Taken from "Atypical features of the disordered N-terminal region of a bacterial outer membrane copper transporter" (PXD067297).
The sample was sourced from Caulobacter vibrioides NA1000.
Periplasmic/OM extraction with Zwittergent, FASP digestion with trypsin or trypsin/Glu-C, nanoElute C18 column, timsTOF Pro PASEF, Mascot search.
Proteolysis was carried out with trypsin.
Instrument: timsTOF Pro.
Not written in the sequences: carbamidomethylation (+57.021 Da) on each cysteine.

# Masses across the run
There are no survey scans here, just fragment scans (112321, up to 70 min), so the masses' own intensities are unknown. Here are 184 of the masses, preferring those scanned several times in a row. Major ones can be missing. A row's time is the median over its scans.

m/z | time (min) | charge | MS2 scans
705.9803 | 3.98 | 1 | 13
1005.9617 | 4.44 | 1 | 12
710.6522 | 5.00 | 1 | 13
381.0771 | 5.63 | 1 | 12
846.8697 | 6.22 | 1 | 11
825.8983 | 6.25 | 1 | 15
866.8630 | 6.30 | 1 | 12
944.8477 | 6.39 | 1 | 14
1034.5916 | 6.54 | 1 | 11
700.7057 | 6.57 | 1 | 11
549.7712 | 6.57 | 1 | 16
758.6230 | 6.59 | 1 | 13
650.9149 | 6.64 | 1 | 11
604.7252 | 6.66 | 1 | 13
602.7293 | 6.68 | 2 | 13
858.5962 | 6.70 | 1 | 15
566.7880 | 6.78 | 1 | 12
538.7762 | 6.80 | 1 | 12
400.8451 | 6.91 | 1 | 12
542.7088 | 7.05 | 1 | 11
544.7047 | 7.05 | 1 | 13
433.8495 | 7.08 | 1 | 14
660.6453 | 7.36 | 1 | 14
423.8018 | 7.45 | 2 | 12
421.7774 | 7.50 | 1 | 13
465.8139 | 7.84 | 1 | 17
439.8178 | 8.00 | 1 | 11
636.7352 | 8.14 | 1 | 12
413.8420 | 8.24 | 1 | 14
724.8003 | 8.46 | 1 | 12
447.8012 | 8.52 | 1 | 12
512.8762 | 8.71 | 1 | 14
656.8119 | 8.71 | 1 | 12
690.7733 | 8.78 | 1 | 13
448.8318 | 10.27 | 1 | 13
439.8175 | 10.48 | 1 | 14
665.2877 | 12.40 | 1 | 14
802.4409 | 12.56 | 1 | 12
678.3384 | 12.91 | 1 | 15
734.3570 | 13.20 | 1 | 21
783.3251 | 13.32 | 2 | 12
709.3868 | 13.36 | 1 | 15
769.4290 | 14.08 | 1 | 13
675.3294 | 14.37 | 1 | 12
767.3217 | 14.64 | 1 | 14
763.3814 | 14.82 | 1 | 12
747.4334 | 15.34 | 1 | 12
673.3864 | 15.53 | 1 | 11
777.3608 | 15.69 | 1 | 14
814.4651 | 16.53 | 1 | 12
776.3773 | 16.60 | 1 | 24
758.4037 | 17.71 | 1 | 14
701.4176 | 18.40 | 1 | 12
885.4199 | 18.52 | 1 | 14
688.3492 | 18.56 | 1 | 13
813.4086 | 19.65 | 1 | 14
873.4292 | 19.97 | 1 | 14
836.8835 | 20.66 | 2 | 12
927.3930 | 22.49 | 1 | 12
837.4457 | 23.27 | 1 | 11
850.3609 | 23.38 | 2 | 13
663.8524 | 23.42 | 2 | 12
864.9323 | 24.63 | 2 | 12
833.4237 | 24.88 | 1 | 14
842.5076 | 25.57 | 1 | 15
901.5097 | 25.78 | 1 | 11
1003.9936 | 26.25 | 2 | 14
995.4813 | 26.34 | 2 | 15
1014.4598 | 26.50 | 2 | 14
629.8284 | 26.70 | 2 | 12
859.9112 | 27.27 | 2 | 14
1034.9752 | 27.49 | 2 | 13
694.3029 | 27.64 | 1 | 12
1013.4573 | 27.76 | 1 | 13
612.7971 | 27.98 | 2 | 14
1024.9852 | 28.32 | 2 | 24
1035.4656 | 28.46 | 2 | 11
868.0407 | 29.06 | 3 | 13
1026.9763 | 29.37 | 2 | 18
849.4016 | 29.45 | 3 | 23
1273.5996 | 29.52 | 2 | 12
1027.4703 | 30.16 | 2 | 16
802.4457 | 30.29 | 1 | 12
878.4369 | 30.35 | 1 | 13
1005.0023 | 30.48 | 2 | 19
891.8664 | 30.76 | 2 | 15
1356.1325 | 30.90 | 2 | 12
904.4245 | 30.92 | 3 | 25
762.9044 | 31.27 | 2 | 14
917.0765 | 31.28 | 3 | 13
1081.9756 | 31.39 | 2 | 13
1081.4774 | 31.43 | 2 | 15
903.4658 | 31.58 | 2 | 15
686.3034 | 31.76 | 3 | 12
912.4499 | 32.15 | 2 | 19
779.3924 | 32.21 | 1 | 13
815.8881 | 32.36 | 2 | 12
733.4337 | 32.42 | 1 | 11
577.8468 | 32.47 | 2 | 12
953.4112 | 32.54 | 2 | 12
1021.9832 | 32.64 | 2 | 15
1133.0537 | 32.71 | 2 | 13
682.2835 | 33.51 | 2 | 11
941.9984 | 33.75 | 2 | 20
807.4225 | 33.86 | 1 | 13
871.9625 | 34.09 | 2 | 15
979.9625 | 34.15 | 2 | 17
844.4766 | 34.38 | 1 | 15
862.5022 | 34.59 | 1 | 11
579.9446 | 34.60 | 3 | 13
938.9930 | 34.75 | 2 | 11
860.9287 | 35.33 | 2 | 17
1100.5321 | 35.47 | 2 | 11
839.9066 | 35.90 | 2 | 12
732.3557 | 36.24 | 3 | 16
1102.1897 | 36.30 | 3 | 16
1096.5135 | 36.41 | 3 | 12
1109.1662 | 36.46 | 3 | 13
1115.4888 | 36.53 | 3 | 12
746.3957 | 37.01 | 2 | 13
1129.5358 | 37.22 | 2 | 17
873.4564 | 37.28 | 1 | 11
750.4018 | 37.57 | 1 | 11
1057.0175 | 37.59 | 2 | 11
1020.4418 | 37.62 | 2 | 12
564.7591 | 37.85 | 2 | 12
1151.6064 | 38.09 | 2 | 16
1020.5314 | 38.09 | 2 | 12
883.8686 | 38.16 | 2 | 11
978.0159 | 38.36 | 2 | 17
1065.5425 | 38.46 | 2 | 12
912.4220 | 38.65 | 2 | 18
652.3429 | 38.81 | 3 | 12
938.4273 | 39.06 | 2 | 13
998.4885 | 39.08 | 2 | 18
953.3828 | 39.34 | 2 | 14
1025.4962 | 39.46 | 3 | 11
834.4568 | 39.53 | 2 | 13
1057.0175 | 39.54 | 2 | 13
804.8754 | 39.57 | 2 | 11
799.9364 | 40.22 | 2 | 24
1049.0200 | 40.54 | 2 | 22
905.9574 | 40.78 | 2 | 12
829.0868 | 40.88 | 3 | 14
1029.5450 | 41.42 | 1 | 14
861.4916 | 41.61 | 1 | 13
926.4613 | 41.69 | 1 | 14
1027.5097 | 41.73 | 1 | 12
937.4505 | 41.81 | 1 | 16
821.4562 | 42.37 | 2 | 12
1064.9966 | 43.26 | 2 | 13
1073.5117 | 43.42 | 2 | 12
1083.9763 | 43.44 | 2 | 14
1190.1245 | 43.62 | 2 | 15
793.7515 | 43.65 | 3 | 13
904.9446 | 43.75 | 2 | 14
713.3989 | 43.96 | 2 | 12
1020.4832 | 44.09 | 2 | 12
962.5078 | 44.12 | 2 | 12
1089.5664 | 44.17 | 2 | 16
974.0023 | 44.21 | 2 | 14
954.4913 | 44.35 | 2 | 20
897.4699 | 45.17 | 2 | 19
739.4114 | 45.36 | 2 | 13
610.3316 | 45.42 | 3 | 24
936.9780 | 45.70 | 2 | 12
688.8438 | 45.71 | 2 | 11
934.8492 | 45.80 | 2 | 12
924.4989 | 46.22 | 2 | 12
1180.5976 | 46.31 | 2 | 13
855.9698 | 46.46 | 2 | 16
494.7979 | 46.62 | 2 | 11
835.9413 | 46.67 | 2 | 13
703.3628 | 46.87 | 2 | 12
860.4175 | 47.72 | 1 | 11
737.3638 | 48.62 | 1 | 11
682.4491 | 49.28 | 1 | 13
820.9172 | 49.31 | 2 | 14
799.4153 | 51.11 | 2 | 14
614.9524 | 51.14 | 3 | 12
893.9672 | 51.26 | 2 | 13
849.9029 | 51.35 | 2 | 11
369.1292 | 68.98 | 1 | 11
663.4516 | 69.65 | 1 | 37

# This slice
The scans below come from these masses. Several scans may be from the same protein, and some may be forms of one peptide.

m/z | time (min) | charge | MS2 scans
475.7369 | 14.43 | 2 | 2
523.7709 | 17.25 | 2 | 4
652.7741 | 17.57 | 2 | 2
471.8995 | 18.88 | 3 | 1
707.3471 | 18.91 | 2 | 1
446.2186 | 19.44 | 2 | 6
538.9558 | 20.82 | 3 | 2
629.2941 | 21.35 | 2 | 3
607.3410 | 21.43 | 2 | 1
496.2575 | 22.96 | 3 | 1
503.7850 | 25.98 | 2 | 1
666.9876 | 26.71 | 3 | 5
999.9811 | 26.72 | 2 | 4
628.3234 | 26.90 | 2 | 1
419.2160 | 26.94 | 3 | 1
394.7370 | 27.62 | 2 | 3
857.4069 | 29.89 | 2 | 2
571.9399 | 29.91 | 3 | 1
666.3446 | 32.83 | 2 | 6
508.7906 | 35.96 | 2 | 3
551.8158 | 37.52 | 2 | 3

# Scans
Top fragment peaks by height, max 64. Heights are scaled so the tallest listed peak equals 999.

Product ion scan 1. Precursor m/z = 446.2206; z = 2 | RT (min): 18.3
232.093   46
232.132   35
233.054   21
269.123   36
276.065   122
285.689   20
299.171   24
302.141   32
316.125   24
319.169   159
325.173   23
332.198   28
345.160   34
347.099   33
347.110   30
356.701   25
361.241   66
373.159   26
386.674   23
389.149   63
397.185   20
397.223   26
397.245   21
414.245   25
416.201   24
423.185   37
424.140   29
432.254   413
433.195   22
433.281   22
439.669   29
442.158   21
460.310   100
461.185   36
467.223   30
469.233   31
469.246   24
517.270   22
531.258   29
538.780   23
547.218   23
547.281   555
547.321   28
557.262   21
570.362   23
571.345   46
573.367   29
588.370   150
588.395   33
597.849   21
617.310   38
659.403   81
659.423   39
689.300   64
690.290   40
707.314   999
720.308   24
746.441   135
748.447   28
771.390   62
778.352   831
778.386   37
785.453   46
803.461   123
Potential peptides:
1. LACDLSGR | 99%
Protein: Exopolyphosphatase (ppx1, A0A0H3C928)
Peak labels:
y3	319.169
y4	432.254
y5	547.281
y6	707.314
y7	778.352
b3	345.160
y3-17	302.141
y4-18	414.245
y6-18	689.300
y6-17	690.290
internal CD	276.065
internal ACD	347.099
internal CDL	389.149
Likely also present: SGSAQVTLK (2+, m/z 445.75): b3 232.093, y3 361.241, y4 460.310, y5 588.370, y6 659.403, y7 746.441, y8 803.461

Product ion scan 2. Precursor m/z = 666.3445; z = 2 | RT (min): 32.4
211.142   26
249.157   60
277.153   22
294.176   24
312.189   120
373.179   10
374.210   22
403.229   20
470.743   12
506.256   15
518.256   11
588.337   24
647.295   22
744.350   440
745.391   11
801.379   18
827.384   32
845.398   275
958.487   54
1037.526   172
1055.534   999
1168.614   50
Potential peptides:
1. YLPLTPEDRVE | 99%
Protein: Probable glycine dehydrogenase (decarboxylating) subunit 1 (gcvPA, B8H4V4)
Peak labels:
y3	403.229
y4	518.256
y5	647.295
y6	744.350
y7	845.398
y8	958.487
y9	1055.534
y10	1168.614
b2	277.153
b3	374.210
b5	588.337
y7-18	827.384
y8-18^2+	470.743
y9-18	1037.526
a2	249.157
internal LP	211.142
internal PLT	312.189

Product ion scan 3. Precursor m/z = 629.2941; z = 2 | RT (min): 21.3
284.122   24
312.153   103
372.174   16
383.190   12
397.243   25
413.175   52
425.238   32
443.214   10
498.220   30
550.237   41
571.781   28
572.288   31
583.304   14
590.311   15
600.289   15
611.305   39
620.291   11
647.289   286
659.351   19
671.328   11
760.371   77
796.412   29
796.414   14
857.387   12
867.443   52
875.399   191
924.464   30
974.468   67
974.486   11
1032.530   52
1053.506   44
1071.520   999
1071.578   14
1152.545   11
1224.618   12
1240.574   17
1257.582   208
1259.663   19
Potential peptides:
1. DAPVDLPHHAGE | 99%
Protein: Probable glycine dehydrogenase (decarboxylating) subunit 1 (gcvPA, B8H4V4)
Peak labels:
y4	413.175
y5	550.237
y6	647.289
y7	760.371
y8	875.399
y9	974.468
y10	1071.520
y11^2+	571.781
b3	284.122
b4	383.190
b5	498.220
b6	611.305
b10	1053.506
y8-18	857.387
a6	583.304
parent-18^2+	620.291
parent	1257.582
internal PVD	312.153
internal PHH	372.174
internal PVDL	425.238
internal PHHA	443.214
internal PVDLPH	659.351
y11^2+ M+1	572.288

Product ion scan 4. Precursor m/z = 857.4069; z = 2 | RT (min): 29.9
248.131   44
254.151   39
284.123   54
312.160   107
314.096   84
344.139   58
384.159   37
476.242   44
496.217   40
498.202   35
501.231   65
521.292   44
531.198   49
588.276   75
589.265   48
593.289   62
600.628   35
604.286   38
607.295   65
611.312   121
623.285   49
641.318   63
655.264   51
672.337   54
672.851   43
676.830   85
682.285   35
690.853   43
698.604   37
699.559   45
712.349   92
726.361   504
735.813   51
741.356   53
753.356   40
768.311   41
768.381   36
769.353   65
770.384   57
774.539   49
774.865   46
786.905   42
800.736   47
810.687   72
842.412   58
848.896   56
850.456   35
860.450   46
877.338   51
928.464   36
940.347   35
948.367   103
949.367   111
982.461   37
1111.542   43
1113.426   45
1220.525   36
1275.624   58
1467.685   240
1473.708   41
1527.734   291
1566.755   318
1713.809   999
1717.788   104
Compared with scan 3, the neutral mass is about 456.23 Da heavier. Recurring here: scan 3's b3 and b6. Moved by the same mass: that scan's y10 to 1527.734 (y14 here).
Potential peptides:
1. DAPVDLPHHAGELDVE | 99%
Protein: Probable glycine dehydrogenase (decarboxylating) subunit 1 (gcvPA, B8H4V4)
Peak labels:
y5	604.286
y14	1527.734
b3	284.123
b6	611.312
b9	982.461
b13^2+	676.830
b14	1467.685
b15	1566.755
y3-18	344.139
b6-18	593.289
b15-18^2+	774.865
parent-17^2+	848.896
parent	1713.809

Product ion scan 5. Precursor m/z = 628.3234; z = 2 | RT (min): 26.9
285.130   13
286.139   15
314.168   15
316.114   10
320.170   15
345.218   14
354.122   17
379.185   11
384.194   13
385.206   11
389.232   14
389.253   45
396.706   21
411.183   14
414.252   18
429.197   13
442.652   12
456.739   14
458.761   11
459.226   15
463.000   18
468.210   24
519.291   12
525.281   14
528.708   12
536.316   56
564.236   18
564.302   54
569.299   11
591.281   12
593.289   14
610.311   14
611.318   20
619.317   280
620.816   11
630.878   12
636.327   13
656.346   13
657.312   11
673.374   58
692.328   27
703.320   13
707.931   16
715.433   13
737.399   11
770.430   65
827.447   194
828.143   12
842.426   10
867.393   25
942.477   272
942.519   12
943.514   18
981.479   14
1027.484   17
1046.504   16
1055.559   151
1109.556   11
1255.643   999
Potential peptides:
1. EALDGPHFITR | 99%
Protein: Exopolyphosphatase (ppx1, A0A0H3C928)
Peak labels:
y3	389.253
y4	536.316
y5	673.374
y6	770.430
y7	827.447
y8	942.477
y9	1055.559
b3	314.168
b4	429.197
b8	867.393
y4-17	519.291
y5-17	656.346
y10-17	1109.556
b4-18	411.183
b5-18	468.210
parent-18^2+	619.317
parent	1255.643
internal LDG	286.139

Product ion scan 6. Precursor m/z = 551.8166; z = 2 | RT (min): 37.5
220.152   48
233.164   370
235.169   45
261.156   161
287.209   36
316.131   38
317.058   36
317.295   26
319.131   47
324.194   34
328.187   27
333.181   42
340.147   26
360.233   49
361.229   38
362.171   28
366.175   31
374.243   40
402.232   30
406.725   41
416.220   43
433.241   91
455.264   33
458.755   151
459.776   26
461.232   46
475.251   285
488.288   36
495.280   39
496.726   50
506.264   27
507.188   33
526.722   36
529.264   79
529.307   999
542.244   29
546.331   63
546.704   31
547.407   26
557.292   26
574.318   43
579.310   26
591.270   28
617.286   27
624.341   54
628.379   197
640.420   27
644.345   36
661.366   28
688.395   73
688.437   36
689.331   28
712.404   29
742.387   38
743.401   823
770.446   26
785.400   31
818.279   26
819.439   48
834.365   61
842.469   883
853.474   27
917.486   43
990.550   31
Potential peptides:
1. LFVDVPVSAR | 99%
Protein: Probable glycine dehydrogenase (decarboxylating) subunit 1 (gcvPA, B8H4V4)
Peak labels:
y5	529.307
y6	628.379
y7	743.401
y8	842.469
y9^2+	495.280
b2	261.156
b3	360.233
b4	475.251
b5	574.318
b7	770.446
a2	233.164
internal FVD	362.171

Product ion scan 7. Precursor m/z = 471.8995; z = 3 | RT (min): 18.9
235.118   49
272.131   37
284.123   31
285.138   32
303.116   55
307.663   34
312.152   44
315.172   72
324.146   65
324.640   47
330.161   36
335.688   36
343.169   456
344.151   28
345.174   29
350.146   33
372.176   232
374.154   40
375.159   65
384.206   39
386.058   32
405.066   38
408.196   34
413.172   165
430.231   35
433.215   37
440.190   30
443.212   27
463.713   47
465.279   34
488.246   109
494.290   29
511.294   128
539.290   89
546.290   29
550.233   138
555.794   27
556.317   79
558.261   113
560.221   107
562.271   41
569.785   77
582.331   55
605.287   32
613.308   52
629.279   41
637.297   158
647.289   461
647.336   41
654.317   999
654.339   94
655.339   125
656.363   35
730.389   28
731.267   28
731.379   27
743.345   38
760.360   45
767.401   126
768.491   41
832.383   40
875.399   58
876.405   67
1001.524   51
Compared with scan 3, the neutral mass is about 156.10 Da heavier. Shared peaks include scan 3's y4, y5, y6, y7 and y8. Moved by the same mass: that scan's b4 to 539.290 (b5 here), b5 to 654.317 (b6 here), b6 to 767.401 (b7 here).
Potential peptides:
1. RDAPVDLPHHAGE | 99%
Protein: Probable glycine dehydrogenase (decarboxylating) subunit 1 (gcvPA, B8H4V4)
Peak labels:
y4	413.172
y5	550.233
y6	647.289
y6^2+	324.146
y7	760.360
y8	875.399
b2	272.131
b3	343.169
b5	539.290
b6	654.317
b7	767.401
b7^2+	384.206
b9	1001.524
b10^2+	569.785
y6-18	629.279
b6-17	637.297
a3	315.172
a5	511.294
internal PH	235.118
internal DAP	284.123
internal PVD	312.152
internal PHH	372.176
internal PHHA	443.212

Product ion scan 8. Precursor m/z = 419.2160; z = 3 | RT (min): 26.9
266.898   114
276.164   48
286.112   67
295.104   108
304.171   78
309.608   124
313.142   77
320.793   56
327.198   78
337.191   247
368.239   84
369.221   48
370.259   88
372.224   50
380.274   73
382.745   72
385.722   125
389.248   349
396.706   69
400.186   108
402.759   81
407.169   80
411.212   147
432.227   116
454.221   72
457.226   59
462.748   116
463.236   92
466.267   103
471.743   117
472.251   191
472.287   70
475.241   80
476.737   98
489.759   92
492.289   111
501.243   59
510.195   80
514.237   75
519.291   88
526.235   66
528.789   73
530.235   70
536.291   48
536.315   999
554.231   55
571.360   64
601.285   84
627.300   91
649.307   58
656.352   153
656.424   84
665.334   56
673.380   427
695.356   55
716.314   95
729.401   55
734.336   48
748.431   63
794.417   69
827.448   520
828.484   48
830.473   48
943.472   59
The same neutral mass as scan 5, at another charge and at about the same time. The peaks in common include that scan's y3, y4, y5 and y7.
Potential peptides:
1. EALDGPHFITR | 99%
Protein: Exopolyphosphatase (ppx1, A0A0H3C928)
Peak labels:
y2	276.164
y3	389.248
y4	536.315
y5	673.380
y5^2+	337.191
y6^2+	385.722
y7	827.448
y8^2+	471.743
y3-17	372.224
y4-17	519.291
y5-17	656.352
y8-17^2+	463.236

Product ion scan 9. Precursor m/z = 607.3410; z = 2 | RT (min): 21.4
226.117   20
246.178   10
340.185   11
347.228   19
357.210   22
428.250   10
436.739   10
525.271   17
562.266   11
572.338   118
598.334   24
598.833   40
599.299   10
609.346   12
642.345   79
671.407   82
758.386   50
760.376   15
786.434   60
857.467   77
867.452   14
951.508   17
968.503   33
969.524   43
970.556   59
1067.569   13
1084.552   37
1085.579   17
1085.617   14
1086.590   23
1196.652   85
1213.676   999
Potential peptides:
1. KDLADVPQTVK | 99%
Protein: Lon protease (lon, B8GX12)
Peak labels:
y2	246.178
y3	347.228
y5	572.338
y6	671.407
y7	786.434
y8	857.467
y9	970.556
y10	1085.579
b3	357.210
b4	428.250
b6	642.345
b8	867.452
b9	968.503
b10	1067.569
b2-18	226.117
b3-17	340.185
b5-18	525.271
parent-18^2+	598.334
parent-17^2+	598.833
parent	1213.676
y10 M+1	1086.590

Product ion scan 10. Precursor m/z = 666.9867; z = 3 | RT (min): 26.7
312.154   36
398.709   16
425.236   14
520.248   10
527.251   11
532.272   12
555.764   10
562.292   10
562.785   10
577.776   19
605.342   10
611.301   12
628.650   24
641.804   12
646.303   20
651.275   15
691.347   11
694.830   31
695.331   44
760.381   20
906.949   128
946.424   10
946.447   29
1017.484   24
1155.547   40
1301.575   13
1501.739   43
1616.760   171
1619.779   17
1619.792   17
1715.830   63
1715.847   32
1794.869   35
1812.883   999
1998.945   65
Relative to scan 3, this peptide measures about 741.36 Da heavier. Shared peaks include scan 3's b6. Moved by the same mass: scan 3's y7 to 1501.739 (y13 here), y8 to 1616.760 (y14 here), y9 to 1715.830 (y15 here), y10 to 1812.883 (y16 here).
Potential peptides:
1. DAPVDLPHHAGELDVERE | 99%
Protein: Probable glycine dehydrogenase (decarboxylating) subunit 1 (gcvPA, B8H4V4)
Peak labels:
y4	532.272
y6	760.381
y8	946.447
y9	1017.484
y10^2+	577.776
y11^2+	646.303
y12^2+	694.830
y13	1501.739
y14	1616.760
y15	1715.830
y16	1812.883
y16^2+	906.949
y17^3+	628.650
b6	611.301
b11^2+	555.764
y16-18	1794.869
parent	1998.945
internal PVD	312.154
internal PVDL	425.236
y12^2+ M+1	695.331

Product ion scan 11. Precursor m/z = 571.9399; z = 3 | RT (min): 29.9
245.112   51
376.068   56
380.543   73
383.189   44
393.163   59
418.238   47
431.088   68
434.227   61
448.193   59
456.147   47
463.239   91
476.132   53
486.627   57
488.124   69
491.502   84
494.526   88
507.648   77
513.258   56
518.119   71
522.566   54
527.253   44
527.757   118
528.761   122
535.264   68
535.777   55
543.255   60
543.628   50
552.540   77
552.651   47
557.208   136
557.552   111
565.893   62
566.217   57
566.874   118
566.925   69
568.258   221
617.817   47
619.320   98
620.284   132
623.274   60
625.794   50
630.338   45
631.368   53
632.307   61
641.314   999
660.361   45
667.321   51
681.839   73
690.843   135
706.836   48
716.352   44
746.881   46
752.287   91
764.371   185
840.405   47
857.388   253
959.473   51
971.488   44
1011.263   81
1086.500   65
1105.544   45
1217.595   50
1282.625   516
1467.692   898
Potential peptides:
1. DAPVDLPHHAGELDVE | 80%
Protein: Probable glycine dehydrogenase (decarboxylating) subunit 1 (gcvPA, B8H4V4), if the peptide is right
Peak labels:
y14^2+	764.371
b4	383.189
b10^2+	527.253
b12^2+	620.284
y10-18^2+	543.255
y13-18^2+	706.836

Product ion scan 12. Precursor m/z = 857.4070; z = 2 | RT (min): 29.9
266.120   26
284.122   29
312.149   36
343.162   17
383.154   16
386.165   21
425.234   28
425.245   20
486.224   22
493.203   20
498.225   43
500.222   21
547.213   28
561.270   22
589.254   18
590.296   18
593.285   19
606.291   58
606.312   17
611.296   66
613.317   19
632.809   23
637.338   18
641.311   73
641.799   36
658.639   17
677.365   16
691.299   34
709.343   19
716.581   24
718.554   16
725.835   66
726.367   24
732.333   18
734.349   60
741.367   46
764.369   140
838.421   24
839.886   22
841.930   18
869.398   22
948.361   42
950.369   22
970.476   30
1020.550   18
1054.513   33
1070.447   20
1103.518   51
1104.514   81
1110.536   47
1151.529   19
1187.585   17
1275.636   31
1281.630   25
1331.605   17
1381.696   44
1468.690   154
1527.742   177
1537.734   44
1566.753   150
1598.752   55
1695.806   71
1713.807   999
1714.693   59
Same precursor as scan 4 and at about the same time. Shared peaks include that scan's b3, b6, b15 and y14.
Potential peptides:
1. DAPVDLPHHAGELDVE | 99%
Protein: Probable glycine dehydrogenase (decarboxylating) subunit 1 (gcvPA, B8H4V4)
Peak labels:
y7	732.333
y8	869.398
y10	1103.518
y12	1331.605
y14	1527.742
y14^2+	764.369
y15	1598.752
b3	284.122
b5	498.225
b6	611.296
b11	1110.536
b14^2+	734.349
b15	1566.753
b6-18	593.285
parent	1713.807

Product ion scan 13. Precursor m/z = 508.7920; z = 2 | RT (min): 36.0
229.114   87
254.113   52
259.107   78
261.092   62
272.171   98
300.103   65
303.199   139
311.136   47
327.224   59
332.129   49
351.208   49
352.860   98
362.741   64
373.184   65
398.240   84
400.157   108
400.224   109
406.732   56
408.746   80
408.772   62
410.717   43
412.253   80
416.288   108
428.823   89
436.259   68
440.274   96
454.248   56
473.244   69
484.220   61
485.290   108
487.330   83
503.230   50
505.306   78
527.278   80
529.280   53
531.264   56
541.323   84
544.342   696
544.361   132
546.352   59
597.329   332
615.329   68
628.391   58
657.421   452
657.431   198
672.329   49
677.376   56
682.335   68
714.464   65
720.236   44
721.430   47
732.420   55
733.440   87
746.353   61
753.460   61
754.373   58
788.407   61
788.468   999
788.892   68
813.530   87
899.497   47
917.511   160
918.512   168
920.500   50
Potential peptides:
1. VEMLGAIGVK | 99%
Protein: Probable glycine dehydrogenase (decarboxylating) subunit 1 (gcvPA, B8H4V4)
Peak labels:
y3	303.199
y4	416.288
y5	487.330
y6	544.342
y7	657.431
y8	788.468
y9	917.511
b4	473.244
y9-18	899.497
y9 M+1	918.512

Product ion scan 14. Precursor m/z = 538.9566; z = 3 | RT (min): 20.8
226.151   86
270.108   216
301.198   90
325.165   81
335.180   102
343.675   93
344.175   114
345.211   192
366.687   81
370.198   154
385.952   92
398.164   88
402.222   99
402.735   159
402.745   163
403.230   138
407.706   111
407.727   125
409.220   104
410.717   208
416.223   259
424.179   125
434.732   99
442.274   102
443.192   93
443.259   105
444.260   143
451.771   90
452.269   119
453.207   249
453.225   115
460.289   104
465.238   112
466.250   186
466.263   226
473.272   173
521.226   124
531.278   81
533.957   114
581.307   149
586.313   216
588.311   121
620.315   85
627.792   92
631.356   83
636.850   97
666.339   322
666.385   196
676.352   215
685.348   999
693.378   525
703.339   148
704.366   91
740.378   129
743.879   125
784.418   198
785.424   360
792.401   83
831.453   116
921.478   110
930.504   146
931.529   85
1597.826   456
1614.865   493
Potential peptides:
1. KTDVHIHVPDGATPK | 99%
Protein: Lon protease (lon, B8GX12)
Peak labels:
y3	345.211
y5	473.272
y7	685.348
y8	784.418
y9	921.478
y11^2+	586.313
y14^2+	743.879
b5	581.307
b7	831.453
b7^2+	416.223
b8	930.504
b7-17^2+	407.706
parent	1614.865
internal PDG	270.108
internal TDVH	453.207

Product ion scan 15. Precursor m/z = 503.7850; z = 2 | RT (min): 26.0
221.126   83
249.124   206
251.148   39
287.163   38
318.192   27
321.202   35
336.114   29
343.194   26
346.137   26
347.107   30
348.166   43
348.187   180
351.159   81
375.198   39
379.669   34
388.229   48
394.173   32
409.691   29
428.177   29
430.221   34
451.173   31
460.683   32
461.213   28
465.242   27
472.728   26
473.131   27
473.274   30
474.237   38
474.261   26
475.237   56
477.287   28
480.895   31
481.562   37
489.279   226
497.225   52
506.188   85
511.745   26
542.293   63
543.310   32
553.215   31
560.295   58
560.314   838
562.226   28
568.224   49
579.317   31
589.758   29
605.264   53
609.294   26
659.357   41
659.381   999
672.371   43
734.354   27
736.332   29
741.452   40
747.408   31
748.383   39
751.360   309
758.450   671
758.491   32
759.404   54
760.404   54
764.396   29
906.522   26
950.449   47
Potential peptides:
1. TFVVATAAAR | 99%
Protein: Exopolyphosphatase (ppx1, A0A0H3C928)
Peak labels:
y4	388.229
y5	489.279
y6	560.314
y7	659.381
y8	758.450
b2	249.124
b3	348.187
b7-18	672.371
a2	221.126
internal VATA	343.194

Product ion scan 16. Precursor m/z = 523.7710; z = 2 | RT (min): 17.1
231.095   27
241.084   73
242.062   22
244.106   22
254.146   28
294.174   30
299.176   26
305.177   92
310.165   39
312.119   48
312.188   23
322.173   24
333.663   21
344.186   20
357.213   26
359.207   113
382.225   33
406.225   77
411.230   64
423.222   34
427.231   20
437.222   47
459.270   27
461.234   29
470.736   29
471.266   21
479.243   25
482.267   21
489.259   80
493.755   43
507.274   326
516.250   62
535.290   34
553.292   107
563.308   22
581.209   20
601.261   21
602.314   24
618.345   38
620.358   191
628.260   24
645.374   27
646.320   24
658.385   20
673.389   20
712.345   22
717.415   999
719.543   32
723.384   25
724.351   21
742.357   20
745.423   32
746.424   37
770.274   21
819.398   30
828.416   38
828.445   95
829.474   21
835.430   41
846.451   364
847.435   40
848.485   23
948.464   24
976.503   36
Potential peptides:
1. AEEPITTSAK | 99%
Protein: Lon protease (lon, B8GX12)
Peak labels:
y3	305.177
y4	406.225
y5	507.274
y5^2+	254.146
y6	620.358
y7	717.415
y7^2+	359.207
y8	846.451
b7	742.357
y5-18	489.259
y8-18	828.445
y9-18^2+	479.243
b3-18	312.119
b7-18	724.351
internal PIT	312.188

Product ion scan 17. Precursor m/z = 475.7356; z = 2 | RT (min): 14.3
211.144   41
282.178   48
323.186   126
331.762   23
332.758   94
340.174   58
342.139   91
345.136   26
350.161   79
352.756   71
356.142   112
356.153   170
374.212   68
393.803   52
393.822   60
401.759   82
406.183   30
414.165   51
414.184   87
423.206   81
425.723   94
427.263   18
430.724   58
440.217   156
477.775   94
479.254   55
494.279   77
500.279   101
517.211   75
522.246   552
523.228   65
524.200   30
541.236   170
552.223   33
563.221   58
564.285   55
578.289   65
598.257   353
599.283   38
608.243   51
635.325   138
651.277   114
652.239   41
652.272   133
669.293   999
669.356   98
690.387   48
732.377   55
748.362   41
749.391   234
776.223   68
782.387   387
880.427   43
Potential peptides:
1. APIAGQGHAE | 99%
Protein: Exopolyphosphatase (ppx1, A0A0H3C928)
Peak labels:
y3	356.153
y5	541.236
y6	598.257
y7	669.293
y8	782.387
y9^2+	440.217
b3	282.178
b8	732.377
y5-18	523.228
y5-17	524.200
y7-18	651.277
y7-17	652.272
b7-17	578.289
internal PI	211.144

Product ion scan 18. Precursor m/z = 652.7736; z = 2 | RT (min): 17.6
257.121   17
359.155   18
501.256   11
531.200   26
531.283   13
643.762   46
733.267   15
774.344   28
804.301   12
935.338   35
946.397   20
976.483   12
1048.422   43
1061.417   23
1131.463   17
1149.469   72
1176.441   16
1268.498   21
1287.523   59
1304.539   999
Potential peptides:
1. KDDGDSDAMLTH | 99%
Protein: Lon protease (lon, B8GX12)
Peak labels:
y2	257.121
y7	774.344
y9	946.397
y10	1061.417
y11	1176.441
b3	359.155
b5	531.200
b7	733.267
b8	804.301
b9	935.338
b10	1048.422
b11	1149.469
b11-18	1131.463
parent-18^2+	643.762
parent	1304.539

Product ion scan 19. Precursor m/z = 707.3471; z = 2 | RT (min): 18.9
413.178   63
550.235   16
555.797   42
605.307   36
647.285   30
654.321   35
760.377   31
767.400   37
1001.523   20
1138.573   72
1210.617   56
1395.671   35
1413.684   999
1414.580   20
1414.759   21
Same neutral mass as scan 7, at another charge and at about the same time. The peaks in common include that scan's b6, b7, b9, y4, y5, y6 and y7.
Potential peptides:
1. RDAPVDLPHHAGE | 99%
Protein: Probable glycine dehydrogenase (decarboxylating) subunit 1 (gcvPA, B8H4V4)
Peak labels:
y4	413.178
y5	550.235
y6	647.285
y7	760.377
b6	654.321
b7	767.400
b9	1001.523
b10	1138.573
b11^2+	605.307
parent	1413.684

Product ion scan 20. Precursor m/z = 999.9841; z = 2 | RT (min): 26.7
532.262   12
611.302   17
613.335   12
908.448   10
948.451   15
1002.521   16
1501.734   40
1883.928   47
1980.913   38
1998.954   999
Same neutral mass as scan 10, in a different charge state and at about the same time. Shared peaks include that scan's b6, y4 and y13.
Potential peptides:
1. DAPVDLPHHAGELDVERE | 60%
Protein: Probable glycine dehydrogenase (decarboxylating) subunit 1 (gcvPA, B8H4V4), if the peptide is right
Peak labels:
y4	532.262
y13	1501.734
y17	1883.928
b6	611.302
parent	1998.954

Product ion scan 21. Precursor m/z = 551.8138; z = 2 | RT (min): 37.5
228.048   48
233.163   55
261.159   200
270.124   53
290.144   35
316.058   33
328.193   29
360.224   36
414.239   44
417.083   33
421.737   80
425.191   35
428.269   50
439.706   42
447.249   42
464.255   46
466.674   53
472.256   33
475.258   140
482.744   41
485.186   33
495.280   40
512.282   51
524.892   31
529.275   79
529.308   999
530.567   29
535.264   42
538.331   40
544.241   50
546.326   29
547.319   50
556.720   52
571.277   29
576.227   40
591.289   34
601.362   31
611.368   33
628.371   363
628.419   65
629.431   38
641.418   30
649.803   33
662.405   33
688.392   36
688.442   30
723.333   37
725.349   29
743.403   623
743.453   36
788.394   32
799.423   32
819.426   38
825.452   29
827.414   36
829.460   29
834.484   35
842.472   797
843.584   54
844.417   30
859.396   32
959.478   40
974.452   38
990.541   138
The same precursor as scan 6 and at about the same time. Recurring here: scan 6's b2, b3, b4, y5, y6, y7, y8 and y9^2+.
Potential peptides:
1. LFVDVPVSAR | 99%
Protein: Probable glycine dehydrogenase (decarboxylating) subunit 1 (gcvPA, B8H4V4)
Peak labels:
y5	529.308
y6	628.371
y7	743.403
y8	842.472
y8^2+	421.737
y9^2+	495.280
b2	261.159
b3	360.224
b4	475.258
y4-18	414.239
y5-17	512.282
y8-17	825.452
a2	233.163

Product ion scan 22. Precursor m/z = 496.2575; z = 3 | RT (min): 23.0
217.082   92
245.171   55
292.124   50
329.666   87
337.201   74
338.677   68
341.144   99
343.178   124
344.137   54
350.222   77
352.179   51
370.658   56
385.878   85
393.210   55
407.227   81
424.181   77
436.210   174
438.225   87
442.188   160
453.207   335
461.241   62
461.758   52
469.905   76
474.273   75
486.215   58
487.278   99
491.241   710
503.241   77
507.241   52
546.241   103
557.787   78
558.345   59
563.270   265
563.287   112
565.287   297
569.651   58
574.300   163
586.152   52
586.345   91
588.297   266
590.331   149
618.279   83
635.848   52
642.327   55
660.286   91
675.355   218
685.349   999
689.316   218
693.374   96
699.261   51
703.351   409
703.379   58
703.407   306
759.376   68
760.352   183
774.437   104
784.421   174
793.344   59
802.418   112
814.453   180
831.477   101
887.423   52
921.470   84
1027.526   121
Relative to scan 14, the neutral mass is about 128.10 Da lighter. The peaks in common include that scan's y7, y8 and y9. Moved by the same mass, divided by the ion's charge: that scan's b5 to 453.207 (b4 here), b7 to 703.351 (b6 here), b7^2+ to 352.179 (b6^2+ here), b8 to 802.418 (b7 here).
Potential peptides:
1. TDVHIHVPDGATPK | 99%
Protein: Lon protease (lon, B8GX12)
Peak labels:
y6	588.297
y7	685.349
y7^2+	343.178
y8	784.421
y9	921.470
y9^2+	461.241
y12^2+	635.848
b2	217.082
b4	453.207
b6	703.351
b6^2+	352.179
b7	802.418
a6	675.355
internal PDGA	341.144
internal VHIH	487.278

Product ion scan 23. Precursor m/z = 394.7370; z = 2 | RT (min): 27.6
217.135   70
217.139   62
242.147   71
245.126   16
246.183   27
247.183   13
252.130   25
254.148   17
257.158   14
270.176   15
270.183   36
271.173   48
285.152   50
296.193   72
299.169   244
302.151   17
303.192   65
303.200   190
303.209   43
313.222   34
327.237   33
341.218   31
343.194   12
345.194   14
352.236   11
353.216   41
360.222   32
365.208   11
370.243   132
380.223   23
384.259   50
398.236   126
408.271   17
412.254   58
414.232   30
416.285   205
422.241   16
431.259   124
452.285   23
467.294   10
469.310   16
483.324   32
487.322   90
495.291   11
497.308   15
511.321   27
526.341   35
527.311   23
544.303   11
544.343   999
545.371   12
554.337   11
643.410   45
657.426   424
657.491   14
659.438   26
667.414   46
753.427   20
Compared with scan 13, the neutral mass is about 228.11 Da lighter. Shared peaks include scan 13's y3, y4, y5, y6 and y7.
Potential peptides:
1. MLGAIGVK | 99%
Protein: Probable glycine dehydrogenase (decarboxylating) subunit 1 (gcvPA, B8H4V4)
Peak labels:
y2	246.183
y3	303.200
y4	416.285
y5	487.322
y6	544.343
y7	657.426
b3	302.151
y6-17	527.311
internal LGA	242.147
internal GAIG	299.169
internal AIGV	341.218

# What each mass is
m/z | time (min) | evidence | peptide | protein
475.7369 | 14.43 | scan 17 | APIAGQGHAE | ppx1
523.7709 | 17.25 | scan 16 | AEEPITTSAK | lon
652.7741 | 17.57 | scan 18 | KDDGDSDAMLTH | lon
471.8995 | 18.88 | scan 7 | RDAPVDLPHHAGE | gcvPA
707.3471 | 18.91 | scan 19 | RDAPVDLPHHAGE | gcvPA
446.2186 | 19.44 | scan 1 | LACDLSGR | ppx1
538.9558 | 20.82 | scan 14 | KTDVHIHVPDGATPK | lon
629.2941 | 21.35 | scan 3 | DAPVDLPHHAGE | gcvPA
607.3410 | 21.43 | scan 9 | KDLADVPQTVK | lon
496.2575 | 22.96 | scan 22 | TDVHIHVPDGATPK | lon
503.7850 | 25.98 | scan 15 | TFVVATAAAR | ppx1
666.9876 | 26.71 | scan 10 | DAPVDLPHHAGELDVERE | gcvPA
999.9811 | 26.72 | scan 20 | DAPVDLPHHAGELDVERE (uncertain) | gcvPA, if the peptide is right
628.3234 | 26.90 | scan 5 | EALDGPHFITR | ppx1
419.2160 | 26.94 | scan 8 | EALDGPHFITR | ppx1
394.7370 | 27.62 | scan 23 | MLGAIGVK | gcvPA
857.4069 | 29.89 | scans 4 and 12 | DAPVDLPHHAGELDVE | gcvPA
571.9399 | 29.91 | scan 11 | DAPVDLPHHAGELDVE (uncertain) | gcvPA, if the peptide is right
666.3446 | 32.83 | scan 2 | YLPLTPEDRVE | gcvPA
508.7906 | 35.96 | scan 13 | VEMLGAIGVK | gcvPA
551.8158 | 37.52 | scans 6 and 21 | LFVDVPVSAR | gcvPA

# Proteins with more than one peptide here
- Scans 1, 5, 8, 15 and 17: 4 peptides of Exopolyphosphatase (ppx1, A0A0H3C928). These scans cover residues 80-100, 384-393 and 438-445 of its 499 residues.
- Scans 2, 3, 4, 6, 7, 10, 12, 13, 19, 21 and 23: 8 peptides of Probable glycine dehydrogenase (decarboxylating) subunit 1 (gcvPA, B8H4V4). These scans cover residues 3-21 and 26-54 of its 448 residues. Scans 11 and 20 may belong here too.
- Scans 9, 14, 16, 18 and 22: 5 peptides of Lon protease (lon, B8GX12). These scans cover residues 656-670, 737-747 and 778-799 of its 799 residues.